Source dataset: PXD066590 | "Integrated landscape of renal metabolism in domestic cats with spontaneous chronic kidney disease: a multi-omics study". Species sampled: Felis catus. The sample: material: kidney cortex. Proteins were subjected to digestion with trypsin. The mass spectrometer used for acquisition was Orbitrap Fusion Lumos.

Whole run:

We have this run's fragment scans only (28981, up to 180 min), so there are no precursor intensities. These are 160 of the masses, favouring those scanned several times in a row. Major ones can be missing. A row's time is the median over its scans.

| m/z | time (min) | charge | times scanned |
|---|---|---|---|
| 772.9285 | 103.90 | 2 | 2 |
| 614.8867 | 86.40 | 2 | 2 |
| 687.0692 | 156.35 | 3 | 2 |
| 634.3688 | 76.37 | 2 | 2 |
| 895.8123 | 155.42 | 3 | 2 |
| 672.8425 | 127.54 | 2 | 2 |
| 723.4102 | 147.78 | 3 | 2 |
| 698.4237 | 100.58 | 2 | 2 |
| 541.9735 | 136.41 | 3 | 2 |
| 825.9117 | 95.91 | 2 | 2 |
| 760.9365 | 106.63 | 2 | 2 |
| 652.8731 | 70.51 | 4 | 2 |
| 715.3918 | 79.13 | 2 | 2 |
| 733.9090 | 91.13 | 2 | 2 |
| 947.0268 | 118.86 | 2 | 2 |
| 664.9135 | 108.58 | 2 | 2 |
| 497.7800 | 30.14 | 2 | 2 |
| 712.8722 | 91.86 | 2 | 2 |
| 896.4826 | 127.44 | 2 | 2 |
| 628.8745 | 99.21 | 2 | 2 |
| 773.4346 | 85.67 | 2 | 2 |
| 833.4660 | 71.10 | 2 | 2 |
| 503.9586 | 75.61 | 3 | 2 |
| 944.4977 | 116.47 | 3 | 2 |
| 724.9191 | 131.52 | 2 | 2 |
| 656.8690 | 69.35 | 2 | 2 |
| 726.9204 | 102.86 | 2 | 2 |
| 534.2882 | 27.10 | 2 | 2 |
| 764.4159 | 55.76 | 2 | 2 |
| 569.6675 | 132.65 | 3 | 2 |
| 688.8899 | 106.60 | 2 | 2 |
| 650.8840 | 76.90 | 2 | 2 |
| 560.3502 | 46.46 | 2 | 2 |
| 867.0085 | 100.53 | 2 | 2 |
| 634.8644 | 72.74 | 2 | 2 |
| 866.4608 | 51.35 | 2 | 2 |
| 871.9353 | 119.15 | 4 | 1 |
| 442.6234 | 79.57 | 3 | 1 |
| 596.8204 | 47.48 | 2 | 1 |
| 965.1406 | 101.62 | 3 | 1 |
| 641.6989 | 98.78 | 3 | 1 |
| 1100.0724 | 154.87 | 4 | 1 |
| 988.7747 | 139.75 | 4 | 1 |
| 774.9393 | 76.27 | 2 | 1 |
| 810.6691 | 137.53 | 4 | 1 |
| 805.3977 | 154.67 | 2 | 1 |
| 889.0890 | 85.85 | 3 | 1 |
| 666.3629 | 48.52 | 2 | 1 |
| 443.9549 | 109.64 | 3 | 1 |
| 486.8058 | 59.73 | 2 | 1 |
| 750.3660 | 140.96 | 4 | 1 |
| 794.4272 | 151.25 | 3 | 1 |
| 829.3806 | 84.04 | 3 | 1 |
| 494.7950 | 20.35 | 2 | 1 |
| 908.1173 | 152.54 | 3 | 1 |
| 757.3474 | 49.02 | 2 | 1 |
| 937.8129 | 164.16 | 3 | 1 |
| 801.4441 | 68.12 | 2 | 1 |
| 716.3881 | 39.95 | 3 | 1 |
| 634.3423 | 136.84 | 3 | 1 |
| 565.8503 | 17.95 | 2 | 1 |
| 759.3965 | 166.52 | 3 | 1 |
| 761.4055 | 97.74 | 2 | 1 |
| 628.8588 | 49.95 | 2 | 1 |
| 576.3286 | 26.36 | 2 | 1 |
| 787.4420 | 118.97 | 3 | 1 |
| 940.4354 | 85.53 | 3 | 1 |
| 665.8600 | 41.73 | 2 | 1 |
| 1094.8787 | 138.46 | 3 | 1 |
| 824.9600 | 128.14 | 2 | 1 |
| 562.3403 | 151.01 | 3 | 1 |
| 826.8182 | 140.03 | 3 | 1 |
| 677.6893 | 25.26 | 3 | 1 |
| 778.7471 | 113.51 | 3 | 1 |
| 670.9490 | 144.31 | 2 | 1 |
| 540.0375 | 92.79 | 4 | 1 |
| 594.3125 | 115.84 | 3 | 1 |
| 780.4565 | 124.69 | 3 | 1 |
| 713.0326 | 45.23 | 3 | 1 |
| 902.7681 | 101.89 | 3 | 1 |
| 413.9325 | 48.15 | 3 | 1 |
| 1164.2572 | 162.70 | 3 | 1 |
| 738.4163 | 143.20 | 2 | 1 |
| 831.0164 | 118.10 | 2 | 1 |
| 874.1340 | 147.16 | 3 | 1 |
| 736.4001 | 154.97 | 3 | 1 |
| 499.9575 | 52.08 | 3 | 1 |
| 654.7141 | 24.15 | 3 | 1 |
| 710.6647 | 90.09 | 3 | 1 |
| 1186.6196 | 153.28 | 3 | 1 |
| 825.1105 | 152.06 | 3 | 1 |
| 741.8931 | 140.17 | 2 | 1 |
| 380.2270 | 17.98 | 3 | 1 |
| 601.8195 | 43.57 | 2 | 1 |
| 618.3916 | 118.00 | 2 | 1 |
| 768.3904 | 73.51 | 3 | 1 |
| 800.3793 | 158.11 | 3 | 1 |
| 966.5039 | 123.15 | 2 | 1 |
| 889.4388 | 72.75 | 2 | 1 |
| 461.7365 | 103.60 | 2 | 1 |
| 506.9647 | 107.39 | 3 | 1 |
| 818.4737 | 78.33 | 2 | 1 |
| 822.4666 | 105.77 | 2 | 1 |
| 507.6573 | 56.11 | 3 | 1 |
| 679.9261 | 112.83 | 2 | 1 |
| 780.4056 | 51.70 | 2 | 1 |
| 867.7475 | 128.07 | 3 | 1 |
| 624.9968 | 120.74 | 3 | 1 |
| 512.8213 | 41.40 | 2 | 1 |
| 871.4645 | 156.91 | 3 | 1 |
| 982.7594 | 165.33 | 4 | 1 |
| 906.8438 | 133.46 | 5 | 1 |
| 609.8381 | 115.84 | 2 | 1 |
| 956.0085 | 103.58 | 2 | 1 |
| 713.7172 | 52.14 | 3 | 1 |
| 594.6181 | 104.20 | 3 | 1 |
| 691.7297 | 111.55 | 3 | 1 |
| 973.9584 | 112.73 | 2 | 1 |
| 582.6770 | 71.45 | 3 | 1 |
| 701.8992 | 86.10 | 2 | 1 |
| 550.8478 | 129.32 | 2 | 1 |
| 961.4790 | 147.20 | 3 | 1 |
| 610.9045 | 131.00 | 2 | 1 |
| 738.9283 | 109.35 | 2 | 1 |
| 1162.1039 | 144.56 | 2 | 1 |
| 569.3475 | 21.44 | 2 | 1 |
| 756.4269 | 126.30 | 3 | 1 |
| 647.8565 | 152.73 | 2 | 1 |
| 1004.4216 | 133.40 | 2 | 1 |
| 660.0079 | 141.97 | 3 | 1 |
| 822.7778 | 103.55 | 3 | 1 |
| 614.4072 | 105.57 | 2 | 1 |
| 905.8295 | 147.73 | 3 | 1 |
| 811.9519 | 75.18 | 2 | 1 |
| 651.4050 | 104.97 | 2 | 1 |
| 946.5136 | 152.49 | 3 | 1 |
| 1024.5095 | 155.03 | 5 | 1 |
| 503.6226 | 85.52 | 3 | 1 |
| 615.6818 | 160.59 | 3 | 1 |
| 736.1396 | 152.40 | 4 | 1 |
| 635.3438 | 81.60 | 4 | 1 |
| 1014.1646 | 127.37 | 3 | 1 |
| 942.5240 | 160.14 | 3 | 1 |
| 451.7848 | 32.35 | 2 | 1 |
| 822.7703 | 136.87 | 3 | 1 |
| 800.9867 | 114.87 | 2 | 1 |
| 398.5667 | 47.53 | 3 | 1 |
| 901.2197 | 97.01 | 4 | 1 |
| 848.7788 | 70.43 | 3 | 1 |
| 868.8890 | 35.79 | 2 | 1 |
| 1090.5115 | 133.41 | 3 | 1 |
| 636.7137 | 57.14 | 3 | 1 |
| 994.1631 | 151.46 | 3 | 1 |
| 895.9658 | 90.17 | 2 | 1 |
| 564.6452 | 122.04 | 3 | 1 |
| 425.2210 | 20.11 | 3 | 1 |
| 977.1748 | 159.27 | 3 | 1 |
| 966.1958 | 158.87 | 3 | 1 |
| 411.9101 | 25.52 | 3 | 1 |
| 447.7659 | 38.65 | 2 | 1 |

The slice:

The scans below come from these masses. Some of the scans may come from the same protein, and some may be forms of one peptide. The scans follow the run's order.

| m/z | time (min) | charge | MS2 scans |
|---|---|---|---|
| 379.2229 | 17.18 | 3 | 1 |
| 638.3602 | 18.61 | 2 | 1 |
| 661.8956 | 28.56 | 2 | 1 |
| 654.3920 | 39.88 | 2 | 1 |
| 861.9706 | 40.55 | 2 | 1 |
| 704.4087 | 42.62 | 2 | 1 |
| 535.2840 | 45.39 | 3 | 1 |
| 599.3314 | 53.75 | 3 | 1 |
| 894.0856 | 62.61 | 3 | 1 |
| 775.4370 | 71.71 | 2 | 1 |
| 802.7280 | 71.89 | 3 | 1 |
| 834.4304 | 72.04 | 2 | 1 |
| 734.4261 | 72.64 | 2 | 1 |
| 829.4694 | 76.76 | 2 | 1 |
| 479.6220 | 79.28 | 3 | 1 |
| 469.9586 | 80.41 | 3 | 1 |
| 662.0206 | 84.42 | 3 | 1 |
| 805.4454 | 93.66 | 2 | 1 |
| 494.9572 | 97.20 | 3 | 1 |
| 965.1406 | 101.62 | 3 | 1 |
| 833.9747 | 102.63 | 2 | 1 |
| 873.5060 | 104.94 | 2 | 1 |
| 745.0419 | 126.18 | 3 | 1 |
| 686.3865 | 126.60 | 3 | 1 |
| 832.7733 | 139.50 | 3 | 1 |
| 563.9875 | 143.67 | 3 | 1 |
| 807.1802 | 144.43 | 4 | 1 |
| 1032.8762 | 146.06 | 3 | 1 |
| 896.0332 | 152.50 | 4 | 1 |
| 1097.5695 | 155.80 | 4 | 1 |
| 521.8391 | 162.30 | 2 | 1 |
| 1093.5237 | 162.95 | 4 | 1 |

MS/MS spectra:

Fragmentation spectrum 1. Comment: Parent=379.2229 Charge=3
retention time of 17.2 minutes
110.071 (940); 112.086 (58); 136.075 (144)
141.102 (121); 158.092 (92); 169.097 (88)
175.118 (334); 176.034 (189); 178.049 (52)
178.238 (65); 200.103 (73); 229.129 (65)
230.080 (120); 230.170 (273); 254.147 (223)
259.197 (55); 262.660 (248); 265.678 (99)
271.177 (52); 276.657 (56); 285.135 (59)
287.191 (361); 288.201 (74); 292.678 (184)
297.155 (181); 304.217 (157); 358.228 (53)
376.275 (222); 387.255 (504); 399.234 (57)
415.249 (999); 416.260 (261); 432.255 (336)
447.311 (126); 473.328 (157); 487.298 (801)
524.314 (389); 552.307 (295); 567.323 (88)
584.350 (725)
Fragment ions:
175.118,y1
288.201,y2
416.260,y3
487.298,y4
584.350,y5
292.678,y5^2
287.191,b1
415.249,b2
552.307,b3
276.657,b3^2
158.092,y1-NH3
271.177,y2-NH3
399.234,y3-NH3
567.323,y5-NH3
259.197,a1
387.255,a2
524.314,a3
141.102,internal PA-CO
169.097,internal PA
200.103,internal AQ
297.155,internal PAQ
110.071,H immonium
112.086,R-NH3 immonium
230.170,cleaved tag
Best candidate: (+229.16)-GQHPAQLR - very strong

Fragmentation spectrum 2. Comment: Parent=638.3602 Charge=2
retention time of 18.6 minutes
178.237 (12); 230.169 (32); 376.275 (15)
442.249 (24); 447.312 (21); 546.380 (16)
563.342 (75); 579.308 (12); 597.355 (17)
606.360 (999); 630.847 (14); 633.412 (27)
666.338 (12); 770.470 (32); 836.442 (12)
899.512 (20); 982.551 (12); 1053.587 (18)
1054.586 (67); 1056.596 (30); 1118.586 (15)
Fragment ions:
376.275,y1
447.312,y2
546.380,y3
633.412,y4
770.470,y5
899.512,y6
442.249,b2-CH4SO
579.308,b3-CH4SO
666.338,b4-CH4SO
836.442,b6-CH4SO
606.360,p-CH4SO^2
230.169,cleaved tag
Best candidate: (+229.16)-M(+15.99)EHSVAK(+229.16) - strong

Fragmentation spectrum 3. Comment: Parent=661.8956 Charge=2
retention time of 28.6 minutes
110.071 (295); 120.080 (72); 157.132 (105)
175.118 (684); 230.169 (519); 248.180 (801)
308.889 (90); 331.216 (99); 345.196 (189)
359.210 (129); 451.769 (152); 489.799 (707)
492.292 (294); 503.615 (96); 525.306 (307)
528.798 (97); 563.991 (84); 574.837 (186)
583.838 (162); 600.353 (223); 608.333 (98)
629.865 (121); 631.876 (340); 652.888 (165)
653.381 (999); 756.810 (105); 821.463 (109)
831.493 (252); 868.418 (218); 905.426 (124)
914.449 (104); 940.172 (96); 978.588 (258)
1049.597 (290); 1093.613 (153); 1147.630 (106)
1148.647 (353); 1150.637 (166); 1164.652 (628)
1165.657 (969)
Fragment ions:
175.118,y1
492.292,y4
978.588,y6
489.799,y6^2
345.196,b1
831.493,b3
451.769,b4^2
1049.597,b5
525.306,b5^2
574.837,b6^2
652.888,p-H2O^2
653.381,p-NH3^2
120.080,F immonium
230.169,cleaved tag
Best candidate: (+229.16)-DK(+229.16)EAFVR - moderate

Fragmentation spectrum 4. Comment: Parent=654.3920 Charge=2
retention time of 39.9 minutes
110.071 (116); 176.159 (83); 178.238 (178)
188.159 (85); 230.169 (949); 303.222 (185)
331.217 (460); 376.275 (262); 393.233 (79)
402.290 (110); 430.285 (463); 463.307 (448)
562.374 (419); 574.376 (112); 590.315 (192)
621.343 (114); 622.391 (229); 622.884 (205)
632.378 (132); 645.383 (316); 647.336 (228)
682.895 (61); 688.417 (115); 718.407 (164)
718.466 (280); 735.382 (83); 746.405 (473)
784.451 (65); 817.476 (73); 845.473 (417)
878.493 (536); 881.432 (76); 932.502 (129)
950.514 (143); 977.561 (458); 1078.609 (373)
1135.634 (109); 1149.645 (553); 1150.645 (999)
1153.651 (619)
Fragment ions:
376.275,y1
463.307,y2
562.374,y3
718.466,y5
878.493,y6
977.561,y7
331.217,b1
430.285,b2
590.315,b3
647.336,b4
746.405,b5
845.473,b6
932.502,b7
303.222,a1
402.290,a2
718.407,a5
817.476,a6
645.383,p-H2O^2
230.169,cleaved tag
Best candidate: (+229.16)-TVC(+57.02)GVVSK(+229.16) - very strong

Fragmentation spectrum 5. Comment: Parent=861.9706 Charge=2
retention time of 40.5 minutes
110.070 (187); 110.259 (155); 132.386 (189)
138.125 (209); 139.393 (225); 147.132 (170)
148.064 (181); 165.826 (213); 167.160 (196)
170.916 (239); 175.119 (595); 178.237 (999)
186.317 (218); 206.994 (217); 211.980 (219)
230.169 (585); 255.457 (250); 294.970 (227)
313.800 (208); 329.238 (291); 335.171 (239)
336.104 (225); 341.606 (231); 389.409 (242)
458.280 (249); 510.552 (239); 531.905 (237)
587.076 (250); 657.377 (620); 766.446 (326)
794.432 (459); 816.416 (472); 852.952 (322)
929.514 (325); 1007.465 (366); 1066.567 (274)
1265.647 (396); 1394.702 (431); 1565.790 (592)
Fragment ions:
175.119,y1
816.416,y8
929.514,y9
1066.567,y10
1265.647,y12
1394.702,y13
329.238,b1
458.280,b2
657.377,b4
794.432,b5
852.952,p-H2O^2
110.070,H immonium
230.169,cleaved tag
Best candidate: (+229.16)-VEAQHILASAPSDR - strong

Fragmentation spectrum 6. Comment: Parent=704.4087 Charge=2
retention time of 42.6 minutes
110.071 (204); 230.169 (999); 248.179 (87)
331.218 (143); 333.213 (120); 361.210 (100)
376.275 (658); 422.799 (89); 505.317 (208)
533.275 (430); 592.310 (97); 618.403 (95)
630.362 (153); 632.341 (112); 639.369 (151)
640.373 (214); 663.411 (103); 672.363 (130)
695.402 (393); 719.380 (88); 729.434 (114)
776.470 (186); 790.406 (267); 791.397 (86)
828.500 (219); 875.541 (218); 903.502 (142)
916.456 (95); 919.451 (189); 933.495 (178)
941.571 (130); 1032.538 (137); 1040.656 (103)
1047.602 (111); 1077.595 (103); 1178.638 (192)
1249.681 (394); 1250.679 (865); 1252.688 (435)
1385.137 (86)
Fragment ions:
376.275,y1
505.317,y2
618.403,y3
776.470,y5
875.541,y6
1077.595,y8
331.218,b1
533.275,b3
632.341,b4
719.380,b5
790.406,b6
903.502,b7
1032.538,b8
695.402,p-H2O^2
230.169,cleaved tag
Best candidate: (+229.16)-TSDVSAIEK(+229.16) - very strong

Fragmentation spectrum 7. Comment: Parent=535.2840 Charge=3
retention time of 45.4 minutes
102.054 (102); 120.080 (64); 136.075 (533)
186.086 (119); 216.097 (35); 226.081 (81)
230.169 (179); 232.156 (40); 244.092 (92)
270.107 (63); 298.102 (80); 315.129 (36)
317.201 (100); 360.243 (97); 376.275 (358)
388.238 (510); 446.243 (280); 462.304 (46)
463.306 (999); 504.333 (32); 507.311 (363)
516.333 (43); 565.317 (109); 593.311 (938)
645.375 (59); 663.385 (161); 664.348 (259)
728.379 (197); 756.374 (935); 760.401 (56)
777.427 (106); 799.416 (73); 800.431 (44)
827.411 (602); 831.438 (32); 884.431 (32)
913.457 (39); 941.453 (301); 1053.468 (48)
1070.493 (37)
Fragment ions:
376.275,y1
463.306,y2
232.156,y2^2
663.385,y4
777.427,y5
317.201,b1
446.243,b2
593.311,b3
756.374,b4
827.411,b5
941.453,b6
1070.493,b7
516.333,y3-H2O
645.375,y4-H2O
760.401,y5-NH3
831.438,y6-NH3
1053.468,b7-NH3
565.317,a3
728.379,a4
799.416,a5
913.457,a6
186.086,internal AN
216.097,internal NE-CO
226.081,internal NE-H2O
244.092,internal NE
315.129,internal ANE
102.054,E immonium
120.080,F immonium
136.075,Y immonium
230.169,cleaved tag
Best candidate: (+229.16)-SEFYANEASK(+229.16) - very strong

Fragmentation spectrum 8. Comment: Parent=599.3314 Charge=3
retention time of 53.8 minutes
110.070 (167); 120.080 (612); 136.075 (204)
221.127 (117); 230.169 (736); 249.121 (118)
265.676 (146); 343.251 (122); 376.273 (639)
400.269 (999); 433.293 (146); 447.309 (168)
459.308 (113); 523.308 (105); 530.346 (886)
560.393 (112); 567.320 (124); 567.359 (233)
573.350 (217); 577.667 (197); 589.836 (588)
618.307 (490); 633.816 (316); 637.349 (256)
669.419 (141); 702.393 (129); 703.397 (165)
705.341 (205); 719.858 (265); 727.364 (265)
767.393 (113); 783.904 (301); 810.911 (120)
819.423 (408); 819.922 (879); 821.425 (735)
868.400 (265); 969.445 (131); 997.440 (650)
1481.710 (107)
Fragment ions:
376.273,y1
433.293,y2
530.346,y3
265.676,y3^2
400.269,y5^2
589.836,y8^2
727.364,y10^2
343.251,b1
618.307,b3
705.341,b4
868.400,b5
997.440,b6
633.816,b8^2
669.419,y4-NH3
969.445,a6
136.075,Y immonium
230.169,cleaved tag
Best candidate: (+229.16)-LC(+57.02)DSYEIRPGK(+229.16) - very strong

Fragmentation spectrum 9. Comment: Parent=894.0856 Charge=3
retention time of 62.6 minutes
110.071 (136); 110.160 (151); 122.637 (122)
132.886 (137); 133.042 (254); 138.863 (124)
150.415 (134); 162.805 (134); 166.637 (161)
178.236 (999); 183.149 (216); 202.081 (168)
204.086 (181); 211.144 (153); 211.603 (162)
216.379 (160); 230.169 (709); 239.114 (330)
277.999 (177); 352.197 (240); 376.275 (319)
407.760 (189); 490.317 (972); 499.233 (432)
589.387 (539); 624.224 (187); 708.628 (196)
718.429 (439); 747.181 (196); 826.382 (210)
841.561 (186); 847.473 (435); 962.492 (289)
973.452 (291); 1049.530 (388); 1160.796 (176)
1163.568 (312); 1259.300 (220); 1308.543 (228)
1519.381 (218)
Fragment ions:
376.275,y1
490.317,y2
589.387,y3
718.429,y4
847.473,y5
962.492,y6
1049.530,y7
1163.568,y8
239.114,b2
352.197,b3
499.233,b4
826.382,b7
973.452,b8
183.149,internal PL-CO
202.081,internal NS
211.144,internal PL
110.071,H immonium
133.042,C(cam) immonium
230.169,cleaved tag
Best candidate: THIM(+15.99)PTEFSSC(+57.02)PLNSDEEVNK(+229.16) - very strong

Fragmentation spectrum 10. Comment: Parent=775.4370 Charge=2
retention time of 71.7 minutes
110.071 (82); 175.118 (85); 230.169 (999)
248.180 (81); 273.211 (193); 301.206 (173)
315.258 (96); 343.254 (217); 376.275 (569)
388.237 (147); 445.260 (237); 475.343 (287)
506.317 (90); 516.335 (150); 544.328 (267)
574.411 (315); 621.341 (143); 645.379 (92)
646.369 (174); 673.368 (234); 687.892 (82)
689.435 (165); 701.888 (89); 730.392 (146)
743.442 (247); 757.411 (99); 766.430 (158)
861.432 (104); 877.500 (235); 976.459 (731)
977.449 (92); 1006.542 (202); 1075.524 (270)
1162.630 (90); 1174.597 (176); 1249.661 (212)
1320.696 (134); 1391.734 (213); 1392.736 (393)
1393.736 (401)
Fragment ions:
376.275,y1
475.343,y2
574.411,y3
689.435,y4
877.500,y6
1006.542,y7
1162.630,y9
1249.661,y10
301.206,b1
388.237,b2
445.260,b3
544.328,b4
673.368,b5
730.392,b6
861.432,b7
976.459,b8
1075.524,b9
1174.597,b10
273.211,a1
516.335,a4
645.379,a5
766.430,p-H2O^2
230.169,cleaved tag
Best candidate: (+229.16)-ASGVEGMDVVK(+229.16) - very strong

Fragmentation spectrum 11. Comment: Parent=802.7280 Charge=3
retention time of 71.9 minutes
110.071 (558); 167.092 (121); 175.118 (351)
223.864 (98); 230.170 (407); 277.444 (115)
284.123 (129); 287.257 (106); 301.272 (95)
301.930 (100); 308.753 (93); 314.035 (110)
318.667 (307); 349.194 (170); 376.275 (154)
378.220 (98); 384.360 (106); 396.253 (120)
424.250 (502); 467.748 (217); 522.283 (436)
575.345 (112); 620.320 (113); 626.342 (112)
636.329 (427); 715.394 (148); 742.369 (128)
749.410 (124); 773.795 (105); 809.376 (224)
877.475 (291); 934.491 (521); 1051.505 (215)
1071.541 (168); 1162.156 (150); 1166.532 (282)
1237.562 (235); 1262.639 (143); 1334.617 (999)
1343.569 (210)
Fragment ions: none made
Best candidate: unidentified
Several fragments fit a peptide of similar m/z: (+229.16)-GHPDLQGHPADEIFESVGDR, 3+, precursor 802.40. Ions: y1 175.118, b2 424.250, b4 636.329, b5 749.410, y7 809.376, b6 877.475, b7 934.491, y9 1051.505, y10 1166.532, y11 1237.562, y12 1334.617

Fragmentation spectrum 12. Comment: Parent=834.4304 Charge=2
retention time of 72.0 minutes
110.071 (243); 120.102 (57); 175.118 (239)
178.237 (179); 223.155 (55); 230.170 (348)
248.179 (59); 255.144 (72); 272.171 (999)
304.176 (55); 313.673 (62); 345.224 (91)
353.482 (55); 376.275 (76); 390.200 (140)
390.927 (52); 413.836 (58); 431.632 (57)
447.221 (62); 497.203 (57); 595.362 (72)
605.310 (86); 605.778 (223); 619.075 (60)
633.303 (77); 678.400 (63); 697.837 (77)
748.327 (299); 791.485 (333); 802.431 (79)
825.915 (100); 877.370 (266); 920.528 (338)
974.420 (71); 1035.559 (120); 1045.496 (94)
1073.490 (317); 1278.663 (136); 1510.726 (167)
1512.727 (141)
Fragment ions:
175.118,y1
345.224,y3
595.362,y5
791.485,y7
920.528,y8
1035.559,y9
1278.663,y11
390.200,b1
447.221,b2
633.303,b3
748.327,b4
877.370,b5
974.420,b6
1073.490,b7
605.778,b8^2
697.837,b10^2
605.310,a3
1045.496,a7
825.915,p-NH3^2
110.071,H immonium
230.170,cleaved tag
Best candidate: (+229.16)-C(+57.02)GWDEPVHIAVR - very strong

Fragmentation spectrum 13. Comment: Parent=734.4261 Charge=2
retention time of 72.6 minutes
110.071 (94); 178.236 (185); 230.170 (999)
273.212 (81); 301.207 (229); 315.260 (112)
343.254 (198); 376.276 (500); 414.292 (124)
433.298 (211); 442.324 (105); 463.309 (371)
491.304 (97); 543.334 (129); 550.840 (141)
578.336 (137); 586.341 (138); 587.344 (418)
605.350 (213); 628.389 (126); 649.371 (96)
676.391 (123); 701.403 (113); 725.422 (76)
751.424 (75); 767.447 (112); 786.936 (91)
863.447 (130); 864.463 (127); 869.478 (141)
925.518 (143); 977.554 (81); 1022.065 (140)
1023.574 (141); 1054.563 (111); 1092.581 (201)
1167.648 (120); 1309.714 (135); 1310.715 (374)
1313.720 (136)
Fragment ions:
376.276,y1
491.304,y2
767.447,y4
925.518,y6
1054.563,y7
1167.648,y8
301.207,b1
414.292,b2
543.334,b3
701.403,b5
864.463,b6
977.554,b7
1092.581,b8
273.212,a1
725.422,p-H2O^2
230.170,cleaved tag
Best candidate: (+229.16)-AIEGTYIDK(+229.16) - very strong

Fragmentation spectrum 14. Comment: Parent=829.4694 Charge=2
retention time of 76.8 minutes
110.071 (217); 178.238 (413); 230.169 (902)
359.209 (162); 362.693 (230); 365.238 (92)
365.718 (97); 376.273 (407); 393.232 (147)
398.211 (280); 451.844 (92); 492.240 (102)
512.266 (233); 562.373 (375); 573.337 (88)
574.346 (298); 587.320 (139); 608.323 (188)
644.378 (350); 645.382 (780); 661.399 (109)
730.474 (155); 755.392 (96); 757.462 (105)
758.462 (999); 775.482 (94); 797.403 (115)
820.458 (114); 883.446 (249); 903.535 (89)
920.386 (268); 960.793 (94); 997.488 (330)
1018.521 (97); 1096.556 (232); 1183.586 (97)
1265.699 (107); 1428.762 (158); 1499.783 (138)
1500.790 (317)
Fragment ions:
376.273,y1
562.373,y3
775.482,y5
903.535,y6
1265.699,y10
393.232,b1
608.323,b4
755.392,b5
883.446,b6
997.488,b7
1096.556,b8
1183.586,b9
758.462,y5-NH3
365.238,a1
820.458,p-H2O^2
230.169,cleaved tag
Best candidate: (+229.16)-YGGTFQNVSVK(+229.16) - very strong

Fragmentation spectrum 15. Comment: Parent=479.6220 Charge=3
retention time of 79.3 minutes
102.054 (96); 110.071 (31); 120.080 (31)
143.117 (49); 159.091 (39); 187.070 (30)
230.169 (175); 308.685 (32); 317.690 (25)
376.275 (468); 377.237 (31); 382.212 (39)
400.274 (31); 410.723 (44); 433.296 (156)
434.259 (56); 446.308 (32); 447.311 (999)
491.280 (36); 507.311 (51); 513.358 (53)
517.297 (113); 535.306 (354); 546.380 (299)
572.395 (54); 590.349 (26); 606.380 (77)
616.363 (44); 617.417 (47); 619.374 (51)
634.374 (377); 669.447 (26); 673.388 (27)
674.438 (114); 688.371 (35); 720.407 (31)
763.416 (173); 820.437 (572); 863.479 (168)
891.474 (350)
Fragment ions:
376.275,y1
447.311,y2
546.380,y3
617.417,y4
674.438,y5
377.237,b1
434.259,b2
535.306,b3
634.374,b4
763.416,b5
820.437,b6
891.474,b7
517.297,b3-H2O
616.363,b4-H2O
507.311,a3
606.380,a4
863.479,a7
187.070,internal EG
102.054,E immonium
120.080,F immonium
230.169,cleaved tag
Best candidate: (+229.16)-FGTVEGAVAK(+229.16) - very strong

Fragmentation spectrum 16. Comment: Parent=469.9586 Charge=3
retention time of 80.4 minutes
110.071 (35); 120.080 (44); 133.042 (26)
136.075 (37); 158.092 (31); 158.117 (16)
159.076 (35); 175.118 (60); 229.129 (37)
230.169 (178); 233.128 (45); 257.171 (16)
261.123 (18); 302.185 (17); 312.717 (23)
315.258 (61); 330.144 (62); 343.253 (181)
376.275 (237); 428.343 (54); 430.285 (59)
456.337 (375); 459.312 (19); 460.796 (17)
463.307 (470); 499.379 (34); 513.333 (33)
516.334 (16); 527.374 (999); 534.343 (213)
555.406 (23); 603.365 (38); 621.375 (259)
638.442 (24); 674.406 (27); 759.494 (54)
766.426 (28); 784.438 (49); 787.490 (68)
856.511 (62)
Fragment ions:
376.275,y1
463.307,y2
534.343,y3
621.375,y4
784.438,y5
343.253,b1
456.337,b2
527.374,b3
787.490,b5
516.334,y3-H2O
603.365,y4-H2O
302.185,y4-H2O^2
766.426,y5-H2O
856.511,b6-H2O
315.258,a1
428.343,a2
499.379,a3
759.494,a5
159.076,internal SA
233.128,internal PY-CO
261.123,internal PY
136.075,Y immonium
230.169,cleaved tag
Best candidate: (+229.16)-LIAPYSASK(+229.16) - very strong

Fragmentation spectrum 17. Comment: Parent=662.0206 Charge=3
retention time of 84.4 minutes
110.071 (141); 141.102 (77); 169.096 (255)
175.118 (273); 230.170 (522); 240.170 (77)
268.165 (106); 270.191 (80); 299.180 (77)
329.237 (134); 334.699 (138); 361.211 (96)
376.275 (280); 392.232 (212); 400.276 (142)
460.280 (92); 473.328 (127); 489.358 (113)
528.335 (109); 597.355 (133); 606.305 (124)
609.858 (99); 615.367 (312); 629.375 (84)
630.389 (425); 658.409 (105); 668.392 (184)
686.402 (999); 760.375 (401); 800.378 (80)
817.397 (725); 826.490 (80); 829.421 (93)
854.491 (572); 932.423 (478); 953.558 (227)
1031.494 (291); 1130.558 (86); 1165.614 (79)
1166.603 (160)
Fragment ions:
175.118,y1
606.305,y5
760.375,y7
817.397,y8
932.423,y9
1031.494,y10
1130.558,y11
329.237,b1
400.276,b2
528.335,b4
615.367,b5
686.402,b6
854.491,b8
953.558,b9
800.378,y8-NH3
597.355,b5-H2O
668.392,b6-H2O
658.409,a6
141.102,internal AP-CO
169.096,internal AP
268.165,internal PAV
230.170,cleaved tag
Best candidate: (+229.16)-VAAGSAPAVVDGPGSALC(+57.02)R - very strong

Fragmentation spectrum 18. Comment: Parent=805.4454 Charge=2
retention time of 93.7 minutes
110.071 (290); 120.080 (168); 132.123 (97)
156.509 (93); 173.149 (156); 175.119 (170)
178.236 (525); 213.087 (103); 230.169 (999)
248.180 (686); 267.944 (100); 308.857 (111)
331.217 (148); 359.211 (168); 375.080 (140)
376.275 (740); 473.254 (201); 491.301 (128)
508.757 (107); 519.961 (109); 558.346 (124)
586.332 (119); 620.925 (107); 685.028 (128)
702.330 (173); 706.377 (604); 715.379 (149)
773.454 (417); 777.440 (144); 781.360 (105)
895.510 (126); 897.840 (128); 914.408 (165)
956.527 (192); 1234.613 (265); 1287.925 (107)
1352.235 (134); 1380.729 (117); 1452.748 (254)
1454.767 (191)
Fragment ions:
376.275,y1
491.301,y2
895.510,y5
359.211,b1
473.254,b2
586.332,b3
715.379,b4
956.527,b6
1234.613,b8
331.217,a1
558.346,a3
230.169,cleaved tag
Best candidate: (+229.16)-ENLEQLYDK(+229.16) - very strong

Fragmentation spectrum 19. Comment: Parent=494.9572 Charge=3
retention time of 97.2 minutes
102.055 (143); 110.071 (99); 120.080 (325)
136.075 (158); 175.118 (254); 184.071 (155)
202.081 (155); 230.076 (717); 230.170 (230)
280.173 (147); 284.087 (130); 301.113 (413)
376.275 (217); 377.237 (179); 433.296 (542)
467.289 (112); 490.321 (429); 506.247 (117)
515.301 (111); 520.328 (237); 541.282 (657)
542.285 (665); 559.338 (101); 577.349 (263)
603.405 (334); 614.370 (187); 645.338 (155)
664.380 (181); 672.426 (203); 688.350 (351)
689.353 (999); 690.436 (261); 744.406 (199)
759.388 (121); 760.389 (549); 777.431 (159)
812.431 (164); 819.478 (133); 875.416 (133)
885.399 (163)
Fragment ions:
376.275,y1
433.296,y2
520.328,y3
577.349,y4
664.380,y5
377.237,b1
490.321,b2
603.405,b3
690.436,b4
819.478,b5
559.338,y4-H2O
280.173,y4-H2O^2
672.426,b4-H2O
184.071,internal GSG-H2O
202.081,internal GSG
102.055,E immonium
120.080,F immonium
230.170,cleaved tag
Best candidate: (+229.16)-FLLSESGSGK(+229.16) - very strong

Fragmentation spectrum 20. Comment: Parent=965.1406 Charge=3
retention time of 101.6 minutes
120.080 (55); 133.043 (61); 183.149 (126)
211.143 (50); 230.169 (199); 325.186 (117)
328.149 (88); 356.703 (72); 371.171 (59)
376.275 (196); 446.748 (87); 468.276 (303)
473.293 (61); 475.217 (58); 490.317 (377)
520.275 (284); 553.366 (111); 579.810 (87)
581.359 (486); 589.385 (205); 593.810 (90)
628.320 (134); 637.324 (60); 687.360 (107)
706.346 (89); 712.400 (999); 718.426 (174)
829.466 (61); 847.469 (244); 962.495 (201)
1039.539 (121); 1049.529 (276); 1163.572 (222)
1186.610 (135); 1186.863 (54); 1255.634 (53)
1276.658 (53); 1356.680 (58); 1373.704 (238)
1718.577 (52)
Against scan 9, this peptide measures about 213.16 Da heavier. Shared peaks include scan 9's y1, y2, y3, y4, y5, y6, y7 and y8. Moved by the same mass: that scan's b4 to 712.400, b7 to 1039.539, b8 to 1186.610.
Fragment ions:
376.275,y1
490.317,y2
589.385,y3
718.426,y4
847.469,y5
962.495,y6
1049.529,y7
1163.572,y8
1276.658,y9
1373.704,y10
687.360,y10^2
468.276,b2
581.359,b3
712.400,b4
356.703,b4^2
1039.539,b7
520.275,b7^2
1186.610,b8
593.810,b8^2
637.324,b9^2
473.293,y2-NH3
829.466,y5-H2O
1356.680,y10-NH3
446.748,b6-H2O^2
1255.634,b9-H2O
628.320,b9-H2O^2
553.366,a3
183.149,internal PL-CO
211.143,internal PL
325.186,internal PLN
328.149,internal PTE
371.171,internal C(+57.02)PL
475.217,internal PTEF
120.080,F immonium
133.043,C(cam) immonium
230.169,cleaved tag
Best candidate: (+229.16)-THIMPTEFSSC(+57.02)PLNSDEEVNK(+229.16) - very strong

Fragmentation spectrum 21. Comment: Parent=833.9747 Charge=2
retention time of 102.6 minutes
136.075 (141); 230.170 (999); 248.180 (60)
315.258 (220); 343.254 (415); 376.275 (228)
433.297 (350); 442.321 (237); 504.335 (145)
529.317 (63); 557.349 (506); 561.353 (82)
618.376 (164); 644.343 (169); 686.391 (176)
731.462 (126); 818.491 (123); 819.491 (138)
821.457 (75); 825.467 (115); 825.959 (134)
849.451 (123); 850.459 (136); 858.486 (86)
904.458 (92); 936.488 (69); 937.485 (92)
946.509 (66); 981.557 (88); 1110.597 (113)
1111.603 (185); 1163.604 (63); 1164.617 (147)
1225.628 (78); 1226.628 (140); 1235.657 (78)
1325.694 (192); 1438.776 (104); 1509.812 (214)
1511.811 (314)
Fragment ions:
376.275,y1
433.297,y2
504.335,y3
618.376,y4
731.462,y5
818.491,y6
981.557,y7
1110.597,y8
1225.628,y9
343.254,b1
442.321,b2
557.349,b3
686.391,b4
849.451,b5
936.488,b6
1163.604,b8
315.258,a1
821.457,a5
825.467,p-NH3^2
136.075,Y immonium
230.170,cleaved tag
Best candidate: (+229.16)-LVDEYSLNAGK(+229.16) - very strong

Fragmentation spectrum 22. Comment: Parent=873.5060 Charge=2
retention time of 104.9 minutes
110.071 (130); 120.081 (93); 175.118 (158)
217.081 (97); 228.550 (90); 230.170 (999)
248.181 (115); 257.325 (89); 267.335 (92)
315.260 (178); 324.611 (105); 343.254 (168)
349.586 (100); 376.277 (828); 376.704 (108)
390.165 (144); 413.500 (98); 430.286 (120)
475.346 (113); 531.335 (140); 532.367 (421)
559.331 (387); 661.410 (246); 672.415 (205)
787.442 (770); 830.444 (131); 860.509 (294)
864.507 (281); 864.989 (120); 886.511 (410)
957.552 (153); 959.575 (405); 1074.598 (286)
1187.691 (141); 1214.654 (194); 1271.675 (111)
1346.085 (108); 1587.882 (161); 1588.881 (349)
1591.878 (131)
Fragment ions:
376.277,y1
475.346,y2
532.367,y3
661.410,y4
860.509,y6
959.575,y7
1074.598,y8
1187.691,y9
343.254,b1
430.286,b2
559.331,b3
672.415,b4
787.442,b5
886.511,b6
957.552,b7
1214.654,b9
1271.675,b10
315.260,a1
531.335,a3
864.507,p-H2O^2
864.989,p-NH3^2
217.081,internal SE
230.170,cleaved tag
Best candidate: (+229.16)-LSEIDVAQEGVK(+229.16) - very strong

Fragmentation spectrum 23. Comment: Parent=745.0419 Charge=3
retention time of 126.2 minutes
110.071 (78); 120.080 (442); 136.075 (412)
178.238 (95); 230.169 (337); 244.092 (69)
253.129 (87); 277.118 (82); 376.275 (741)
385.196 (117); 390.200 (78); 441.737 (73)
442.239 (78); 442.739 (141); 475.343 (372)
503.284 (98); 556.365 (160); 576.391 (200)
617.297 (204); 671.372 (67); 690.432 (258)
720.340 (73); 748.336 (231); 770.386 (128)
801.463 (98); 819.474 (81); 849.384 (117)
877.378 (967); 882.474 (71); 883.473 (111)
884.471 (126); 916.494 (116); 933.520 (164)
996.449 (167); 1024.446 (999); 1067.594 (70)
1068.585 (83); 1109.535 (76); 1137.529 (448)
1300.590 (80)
Fragment ions:
376.275,y1
475.343,y2
576.391,y3
690.432,y4
819.474,y5
933.520,y6
617.297,b3
748.336,b4
877.378,b5
1024.446,b6
1137.529,b7
1300.590,b8
801.463,y5-H2O
916.494,y6-NH3
720.340,a4
849.384,a5
996.449,a6
1109.535,a7
244.092,internal NE
277.118,internal EF
390.200,internal EFL
120.080,F immonium
136.075,Y immonium
230.169,cleaved tag
Best candidate: (+229.16)-EEEMEFLYNENTVK(+229.16) - very strong

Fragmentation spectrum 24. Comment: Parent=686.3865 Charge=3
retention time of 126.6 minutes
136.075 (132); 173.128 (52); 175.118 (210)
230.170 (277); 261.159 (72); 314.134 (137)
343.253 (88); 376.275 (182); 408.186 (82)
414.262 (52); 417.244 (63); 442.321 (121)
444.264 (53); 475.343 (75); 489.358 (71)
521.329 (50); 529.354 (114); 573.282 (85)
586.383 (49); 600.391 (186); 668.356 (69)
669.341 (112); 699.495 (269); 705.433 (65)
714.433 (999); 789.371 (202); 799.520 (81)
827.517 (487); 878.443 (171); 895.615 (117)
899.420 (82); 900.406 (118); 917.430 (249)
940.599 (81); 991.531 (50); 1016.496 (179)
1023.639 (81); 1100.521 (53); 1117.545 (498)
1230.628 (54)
Fragment ions:
175.118,y1
417.244,y3
789.371,y6
917.430,y7
1016.496,y8
1117.545,y9
1230.628,y10
343.253,b1
442.321,b2
529.354,b3
600.391,b4
714.433,b5
827.517,b6
940.599,b7
899.420,y7-H2O
900.406,y7-NH3
1100.521,y9-NH3
1023.639,b8-H2O
799.520,a6
230.170,cleaved tag
Best candidate: (+229.16)-LVSANLITVQNEELER - very strong

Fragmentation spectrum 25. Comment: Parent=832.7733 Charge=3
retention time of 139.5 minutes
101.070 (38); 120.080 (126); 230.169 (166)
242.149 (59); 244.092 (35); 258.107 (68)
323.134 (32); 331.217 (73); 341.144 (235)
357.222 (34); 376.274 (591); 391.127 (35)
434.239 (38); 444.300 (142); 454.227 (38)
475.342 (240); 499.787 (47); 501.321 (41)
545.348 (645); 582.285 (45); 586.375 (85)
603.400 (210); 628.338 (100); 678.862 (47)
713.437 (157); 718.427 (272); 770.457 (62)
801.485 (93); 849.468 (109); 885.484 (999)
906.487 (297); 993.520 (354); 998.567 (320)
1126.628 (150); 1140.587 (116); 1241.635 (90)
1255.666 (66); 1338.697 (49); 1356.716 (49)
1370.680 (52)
Fragment ions:
376.274,y1
475.342,y2
603.400,y3
718.427,y4
849.468,y5
906.487,y6
993.520,y7
1140.587,y8
1241.635,y9
1370.680,y10
331.217,b1
444.300,b2
545.348,b3
713.437,b5
770.457,b6
885.484,b7
998.567,b8
1126.628,b9
1255.666,b10
1356.716,b11
586.375,y3-NH3
1338.697,b11-H2O
242.149,internal LQ
244.092,internal DQ
258.107,internal QE
341.144,internal PAGD
391.127,internal SGMD
454.227,internal PAGDL
582.285,internal PAGDLQ
101.070,Q immonium
120.080,F immonium
230.169,cleaved tag
Best candidate: (+229.16)-TLTPAGDLQETFSGMDQVK(+229.16) - very strong

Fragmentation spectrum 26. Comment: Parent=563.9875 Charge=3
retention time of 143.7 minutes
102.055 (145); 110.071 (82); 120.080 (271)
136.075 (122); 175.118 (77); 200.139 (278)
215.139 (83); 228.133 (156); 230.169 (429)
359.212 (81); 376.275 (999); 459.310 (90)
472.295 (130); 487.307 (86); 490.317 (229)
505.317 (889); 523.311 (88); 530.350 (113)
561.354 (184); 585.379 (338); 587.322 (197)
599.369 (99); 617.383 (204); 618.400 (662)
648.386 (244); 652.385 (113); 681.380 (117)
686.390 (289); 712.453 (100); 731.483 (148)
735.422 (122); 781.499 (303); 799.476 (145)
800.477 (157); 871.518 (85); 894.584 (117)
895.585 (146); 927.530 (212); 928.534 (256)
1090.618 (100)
Fragment ions:
376.275,y1
505.317,y2
618.400,y3
731.483,y4
1090.618,y7
228.133,b2
487.307,y2-H2O
200.139,a2
102.055,E immonium
230.169,cleaved tag
Best candidate: NLATTVTEEILEK(+229.16) - very strong

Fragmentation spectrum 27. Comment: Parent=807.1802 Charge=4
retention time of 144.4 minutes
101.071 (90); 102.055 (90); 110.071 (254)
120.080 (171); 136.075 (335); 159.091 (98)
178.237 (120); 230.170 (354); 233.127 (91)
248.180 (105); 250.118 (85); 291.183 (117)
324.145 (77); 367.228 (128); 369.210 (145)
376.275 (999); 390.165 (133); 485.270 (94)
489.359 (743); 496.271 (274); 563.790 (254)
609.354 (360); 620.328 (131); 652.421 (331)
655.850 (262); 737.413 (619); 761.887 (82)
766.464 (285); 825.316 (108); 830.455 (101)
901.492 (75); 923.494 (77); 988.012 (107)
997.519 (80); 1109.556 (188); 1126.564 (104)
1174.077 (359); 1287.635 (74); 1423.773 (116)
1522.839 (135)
Fragment ions:
376.275,y1
489.359,y2
652.421,y3
766.464,y4
367.228,b1
496.271,b2
609.354,b3
737.413,b4
369.210,b4^2
997.519,b6
1126.564,b7
563.790,b7^2
620.328,b8^2
655.850,b9^2
1423.773,b10
1522.839,b11
830.455,b12^2
923.494,b13^2
988.012,b14^2
1109.556,b16^2
1174.077,b17^2
1287.635,b19^2
324.145,internal HW
390.165,internal PYE
101.071,Q immonium
102.055,E immonium
110.071,H immonium
136.075,Y immonium
159.091,W immonium
230.170,cleaved tag
Best candidate: (+229.16)-HEIQPYEIALVHWENEELNYIK(+229.16) - very strong

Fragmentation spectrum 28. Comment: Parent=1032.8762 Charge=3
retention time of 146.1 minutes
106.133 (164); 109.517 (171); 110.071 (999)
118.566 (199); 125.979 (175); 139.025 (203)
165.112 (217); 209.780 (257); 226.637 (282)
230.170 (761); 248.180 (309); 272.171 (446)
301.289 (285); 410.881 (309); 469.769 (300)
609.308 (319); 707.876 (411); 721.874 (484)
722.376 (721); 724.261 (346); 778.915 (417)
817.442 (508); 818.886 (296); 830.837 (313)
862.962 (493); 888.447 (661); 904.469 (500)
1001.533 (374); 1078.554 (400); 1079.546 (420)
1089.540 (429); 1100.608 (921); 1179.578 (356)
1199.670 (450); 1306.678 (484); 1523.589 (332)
Fragment ions:
272.171,y2
888.447,y7
1001.533,y8
1100.608,y9
1199.670,y10
817.442,b5
904.469,b6
1089.540,b8
110.071,H immonium
230.170,cleaved tag
Best candidate: (+229.16)-LQSQMSGQQLVDQSHVVLSTLWEPR picked at isotope +1 - strong

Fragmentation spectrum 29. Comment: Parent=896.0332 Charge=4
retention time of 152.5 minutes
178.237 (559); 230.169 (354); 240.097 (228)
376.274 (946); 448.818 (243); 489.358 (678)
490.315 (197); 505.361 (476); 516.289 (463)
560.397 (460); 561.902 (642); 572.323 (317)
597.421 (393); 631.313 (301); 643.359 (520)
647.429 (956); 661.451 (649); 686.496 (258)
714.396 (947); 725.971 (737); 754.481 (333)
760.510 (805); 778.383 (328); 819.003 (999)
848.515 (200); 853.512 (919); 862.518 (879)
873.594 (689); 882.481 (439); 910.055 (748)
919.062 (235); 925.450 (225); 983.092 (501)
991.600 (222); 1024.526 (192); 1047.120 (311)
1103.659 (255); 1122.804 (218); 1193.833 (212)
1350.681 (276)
Fragment ions:
376.274,y1
489.358,y2
560.397,y3
647.429,y4
760.510,y5
873.594,y6
686.496,b2
448.818,b4^2
505.361,b5^2
1122.804,b6
561.902,b6^2
1193.833,b7
597.421,b7^2
661.451,b8^2
725.971,b9^2
754.481,b10^2
819.003,b11^2
862.518,b12^2
919.062,b13^2
983.092,b14^2
1047.120,b15^2
1103.659,b16^2
853.512,b12-H2O^2
910.055,b13-H2O^2
230.169,cleaved tag
Best candidate: (+229.16)-K(+229.16)VPILLAQEGESLQQLNDSSVIISALK(+229.16) - very strong

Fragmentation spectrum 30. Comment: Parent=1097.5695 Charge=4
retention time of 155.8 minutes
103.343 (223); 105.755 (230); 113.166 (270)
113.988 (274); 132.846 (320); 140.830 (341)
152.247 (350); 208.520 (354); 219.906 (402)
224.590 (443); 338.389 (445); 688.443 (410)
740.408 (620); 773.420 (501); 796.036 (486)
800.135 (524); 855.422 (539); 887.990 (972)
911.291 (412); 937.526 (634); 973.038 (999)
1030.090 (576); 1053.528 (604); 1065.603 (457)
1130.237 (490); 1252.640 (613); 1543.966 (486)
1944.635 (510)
Fragment ions:
740.408,y6
855.422,y7
1053.528,y9
1252.640,y11
773.420,b5
887.990,b14^2
937.526,b15^2
973.038,b16^2
Best candidate: (+229.16)-VSDIEPTIPLTHLEVALAAGETPVQYC(+57.02)AQPTN(+0.98)GVVYFR picked at isotope +1 - weak

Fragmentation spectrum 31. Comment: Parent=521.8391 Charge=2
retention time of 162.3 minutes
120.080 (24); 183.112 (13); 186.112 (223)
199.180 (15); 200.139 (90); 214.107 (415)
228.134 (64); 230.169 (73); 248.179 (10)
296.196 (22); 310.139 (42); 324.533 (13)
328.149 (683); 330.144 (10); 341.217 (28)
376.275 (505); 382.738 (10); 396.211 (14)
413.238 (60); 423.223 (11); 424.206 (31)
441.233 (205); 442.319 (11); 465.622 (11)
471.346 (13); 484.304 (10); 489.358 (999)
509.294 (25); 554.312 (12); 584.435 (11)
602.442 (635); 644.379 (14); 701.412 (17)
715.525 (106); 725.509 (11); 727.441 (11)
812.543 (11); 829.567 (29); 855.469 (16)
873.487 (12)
Fragment ions:
376.275,y1
489.358,y2
602.442,y3
715.525,y4
328.149,b3
441.233,b4
554.312,b5
471.346,y2-H2O
584.435,y3-H2O
310.139,b3-H2O
423.223,b4-H2O
413.238,a4
230.169,cleaved tag
Best candidate: (+42.01)-DLGLLLK(+229.16) - moderate

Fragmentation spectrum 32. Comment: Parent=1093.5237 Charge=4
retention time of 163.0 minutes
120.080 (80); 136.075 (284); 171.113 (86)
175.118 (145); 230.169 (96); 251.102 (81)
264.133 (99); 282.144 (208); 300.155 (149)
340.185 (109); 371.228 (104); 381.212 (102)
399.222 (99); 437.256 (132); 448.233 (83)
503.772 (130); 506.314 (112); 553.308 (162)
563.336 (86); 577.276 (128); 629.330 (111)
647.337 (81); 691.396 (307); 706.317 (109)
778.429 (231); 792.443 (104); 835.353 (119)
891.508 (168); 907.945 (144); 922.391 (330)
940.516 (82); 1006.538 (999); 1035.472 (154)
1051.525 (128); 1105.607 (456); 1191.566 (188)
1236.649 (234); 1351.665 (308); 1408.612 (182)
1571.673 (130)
Fragment ions:
175.118,y1
448.233,y4
577.276,y5
706.317,y6
835.353,y7
922.391,y8
1035.472,y9
1191.566,y11
1408.612,y13
1571.673,y14
506.314,b2
563.336,b3
691.396,b4
778.429,b5
891.508,b6
1006.538,b7
1105.607,b8
1236.649,b9
1351.665,b10
171.113,internal GL
251.102,internal YS
282.144,internal PTT-H2O
300.155,internal PTT
340.185,internal PLE
399.222,internal VPTT
647.337,internal PTTVFT
120.080,F immonium
136.075,Y immonium
230.169,cleaved tag
Best candidate: (+229.16)-LYGQSLDVMDYSNVPTTVFTPLEYGC(+57.02)VGLSEEEAMAR - very strong

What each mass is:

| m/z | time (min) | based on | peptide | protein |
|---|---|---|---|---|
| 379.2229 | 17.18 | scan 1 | (+229.16)-GQHPAQLR | PYCR3 |
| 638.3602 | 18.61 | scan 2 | (+229.16)-M(+15.99)EHSVAK(+229.16) | HSD11B1 |
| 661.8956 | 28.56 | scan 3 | (+229.16)-DK(+229.16)EAFVR (uncertain) | ME3, if the peptide is right |
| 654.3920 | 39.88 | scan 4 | (+229.16)-TVC(+57.02)GVVSK(+229.16) | HK1 |
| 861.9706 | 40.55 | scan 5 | (+229.16)-VEAQHILASAPSDR | PYCR3 |
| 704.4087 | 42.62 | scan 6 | (+229.16)-TSDVSAIEK(+229.16) | HK1 |
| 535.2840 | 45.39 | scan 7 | (+229.16)-SEFYANEASK(+229.16) | Acyl-CoA thioesterase 2 (A0ABI8A1C5) |
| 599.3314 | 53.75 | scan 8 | (+229.16)-LC(+57.02)DSYEIRPGK(+229.16) | HNRNPR |
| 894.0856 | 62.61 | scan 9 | THIM(+15.99)PTEFSSC(+57.02)PLNSDEEVNK(+229.16) | CD1H11orf54 |
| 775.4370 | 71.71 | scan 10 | (+229.16)-ASGVEGMDVVK(+229.16) | HK1 |
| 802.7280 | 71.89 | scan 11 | unlabelled | - |
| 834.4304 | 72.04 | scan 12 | (+229.16)-C(+57.02)GWDEPVHIAVR | Acyl-CoA thioesterase 2 (A0ABI8A1C5) |
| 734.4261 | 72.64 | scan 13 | (+229.16)-AIEGTYIDK(+229.16) | RPS11 |
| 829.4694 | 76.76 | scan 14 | (+229.16)-YGGTFQNVSVK(+229.16) | AP2A2 |
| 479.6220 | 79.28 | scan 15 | (+229.16)-FGTVEGAVAK(+229.16) | PTGES2 |
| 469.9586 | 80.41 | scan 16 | (+229.16)-LIAPYSASK(+229.16) | HSD11B1 |
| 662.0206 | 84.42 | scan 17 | (+229.16)-VAAGSAPAVVDGPGSALC(+57.02)R | IARS1 |
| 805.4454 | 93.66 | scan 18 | (+229.16)-ENLEQLYDK(+229.16) | RMND1 |
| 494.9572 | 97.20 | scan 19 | (+229.16)-FLLSESGSGK(+229.16) | HK1 |
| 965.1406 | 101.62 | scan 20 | (+229.16)-THIMPTEFSSC(+57.02)PLNSDEEVNK(+229.16) | CD1H11orf54 |
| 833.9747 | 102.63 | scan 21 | (+229.16)-LVDEYSLNAGK(+229.16) | HK1 |
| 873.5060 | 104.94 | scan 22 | (+229.16)-LSEIDVAQEGVK(+229.16) | EF-hand domain family member D1 (A0ABI7YDQ4) |
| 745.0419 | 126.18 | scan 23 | (+229.16)-EEEMEFLYNENTVK(+229.16) | IARS1 |
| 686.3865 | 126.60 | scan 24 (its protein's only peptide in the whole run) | (+229.16)-LVSANLITVQNEELER | AS3MT (rests on one peptide) |
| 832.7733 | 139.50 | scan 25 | (+229.16)-TLTPAGDLQETFSGMDQVK(+229.16) | PITRM1 |
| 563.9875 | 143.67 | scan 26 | NLATTVTEEILEK(+229.16) | HNRNPR |
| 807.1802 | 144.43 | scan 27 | (+229.16)-HEIQPYEIALVHWENEELNYIK(+229.16) | RMND1 |
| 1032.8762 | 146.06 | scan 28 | (+229.16)-LQSQMSGQQLVDQSHVVLSTLWEPR picked at isotope +1 | COASY |
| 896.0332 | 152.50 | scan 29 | (+229.16)-K(+229.16)VPILLAQEGESLQQLNDSSVIISALK(+229.16) | PTGES2 |
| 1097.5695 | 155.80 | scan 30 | (+229.16)-VSDIEPTIPLTHLEVALAAGETPVQYC(+57.02)AQPTN(+0.98)GVVYFR picked at isotope +1 (uncertain) | PITRM1, if the peptide is right |
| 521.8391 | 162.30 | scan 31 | (+42.01)-DLGLLLK(+229.16) (uncertain) | - |
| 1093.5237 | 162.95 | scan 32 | (+229.16)-LYGQSLDVMDYSNVPTTVFTPLEYGC(+57.02)VGLSEEEAMAR | TXNRD2 |

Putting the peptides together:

- Scans 1 and 5: 2 peptides of Pyrroline-5-carboxylate reductase (PYCR3, A0ABI7VU80). These scans cover residues 36-49 and 227-234 of its 281 residues.
- Scans 2 and 16: 2 peptides of 11-beta-hydroxysteroid dehydrogenase 1 (HSD11B1, A0ABI7W8E6). These scans cover residues 179-187 and 199-205 of its 292 residues.
- Scans 4, 6, 10, 19 and 21: 5 peptides of hexokinase (HK1, A0ABI7Y7U3). These scans cover residues 316-326, 475-483, 581-590, 867-877 and 960-967 of its 1056 residues.
- Scans 7 and 12: 2 peptides of Acyl-CoA thioesterase 2 (LOC101092274, A0ABI8A1C5). These scans cover residues 51-62 and 369-378 of its 457 residues.
- Scans 8 and 26: 2 peptides of RRM domain-containing protein (HNRNPR, A0ABI8A0B9). These scans cover residues 232-242 and 354-366 of its 640 residues.
- Scans 15 and 29: 2 peptides of Prostaglandin E synthase 2 (PTGES2, A0ABI7YMA4). These scans cover residues 144-170 and 267-276 of its 372 residues.
- Scans 17 and 23: 2 peptides of isoleucine--tRNA ligase (IARS1, A0ABI7X2A0). These scans cover residues 713-726 and 1194-1212 of its 1302 residues.
- Scans 18 and 27: 2 peptides of DUF155 domain-containing protein (RMND1, A0ABI7Y338). These scans cover residues 254-275 and 380-388 of its 449 residues.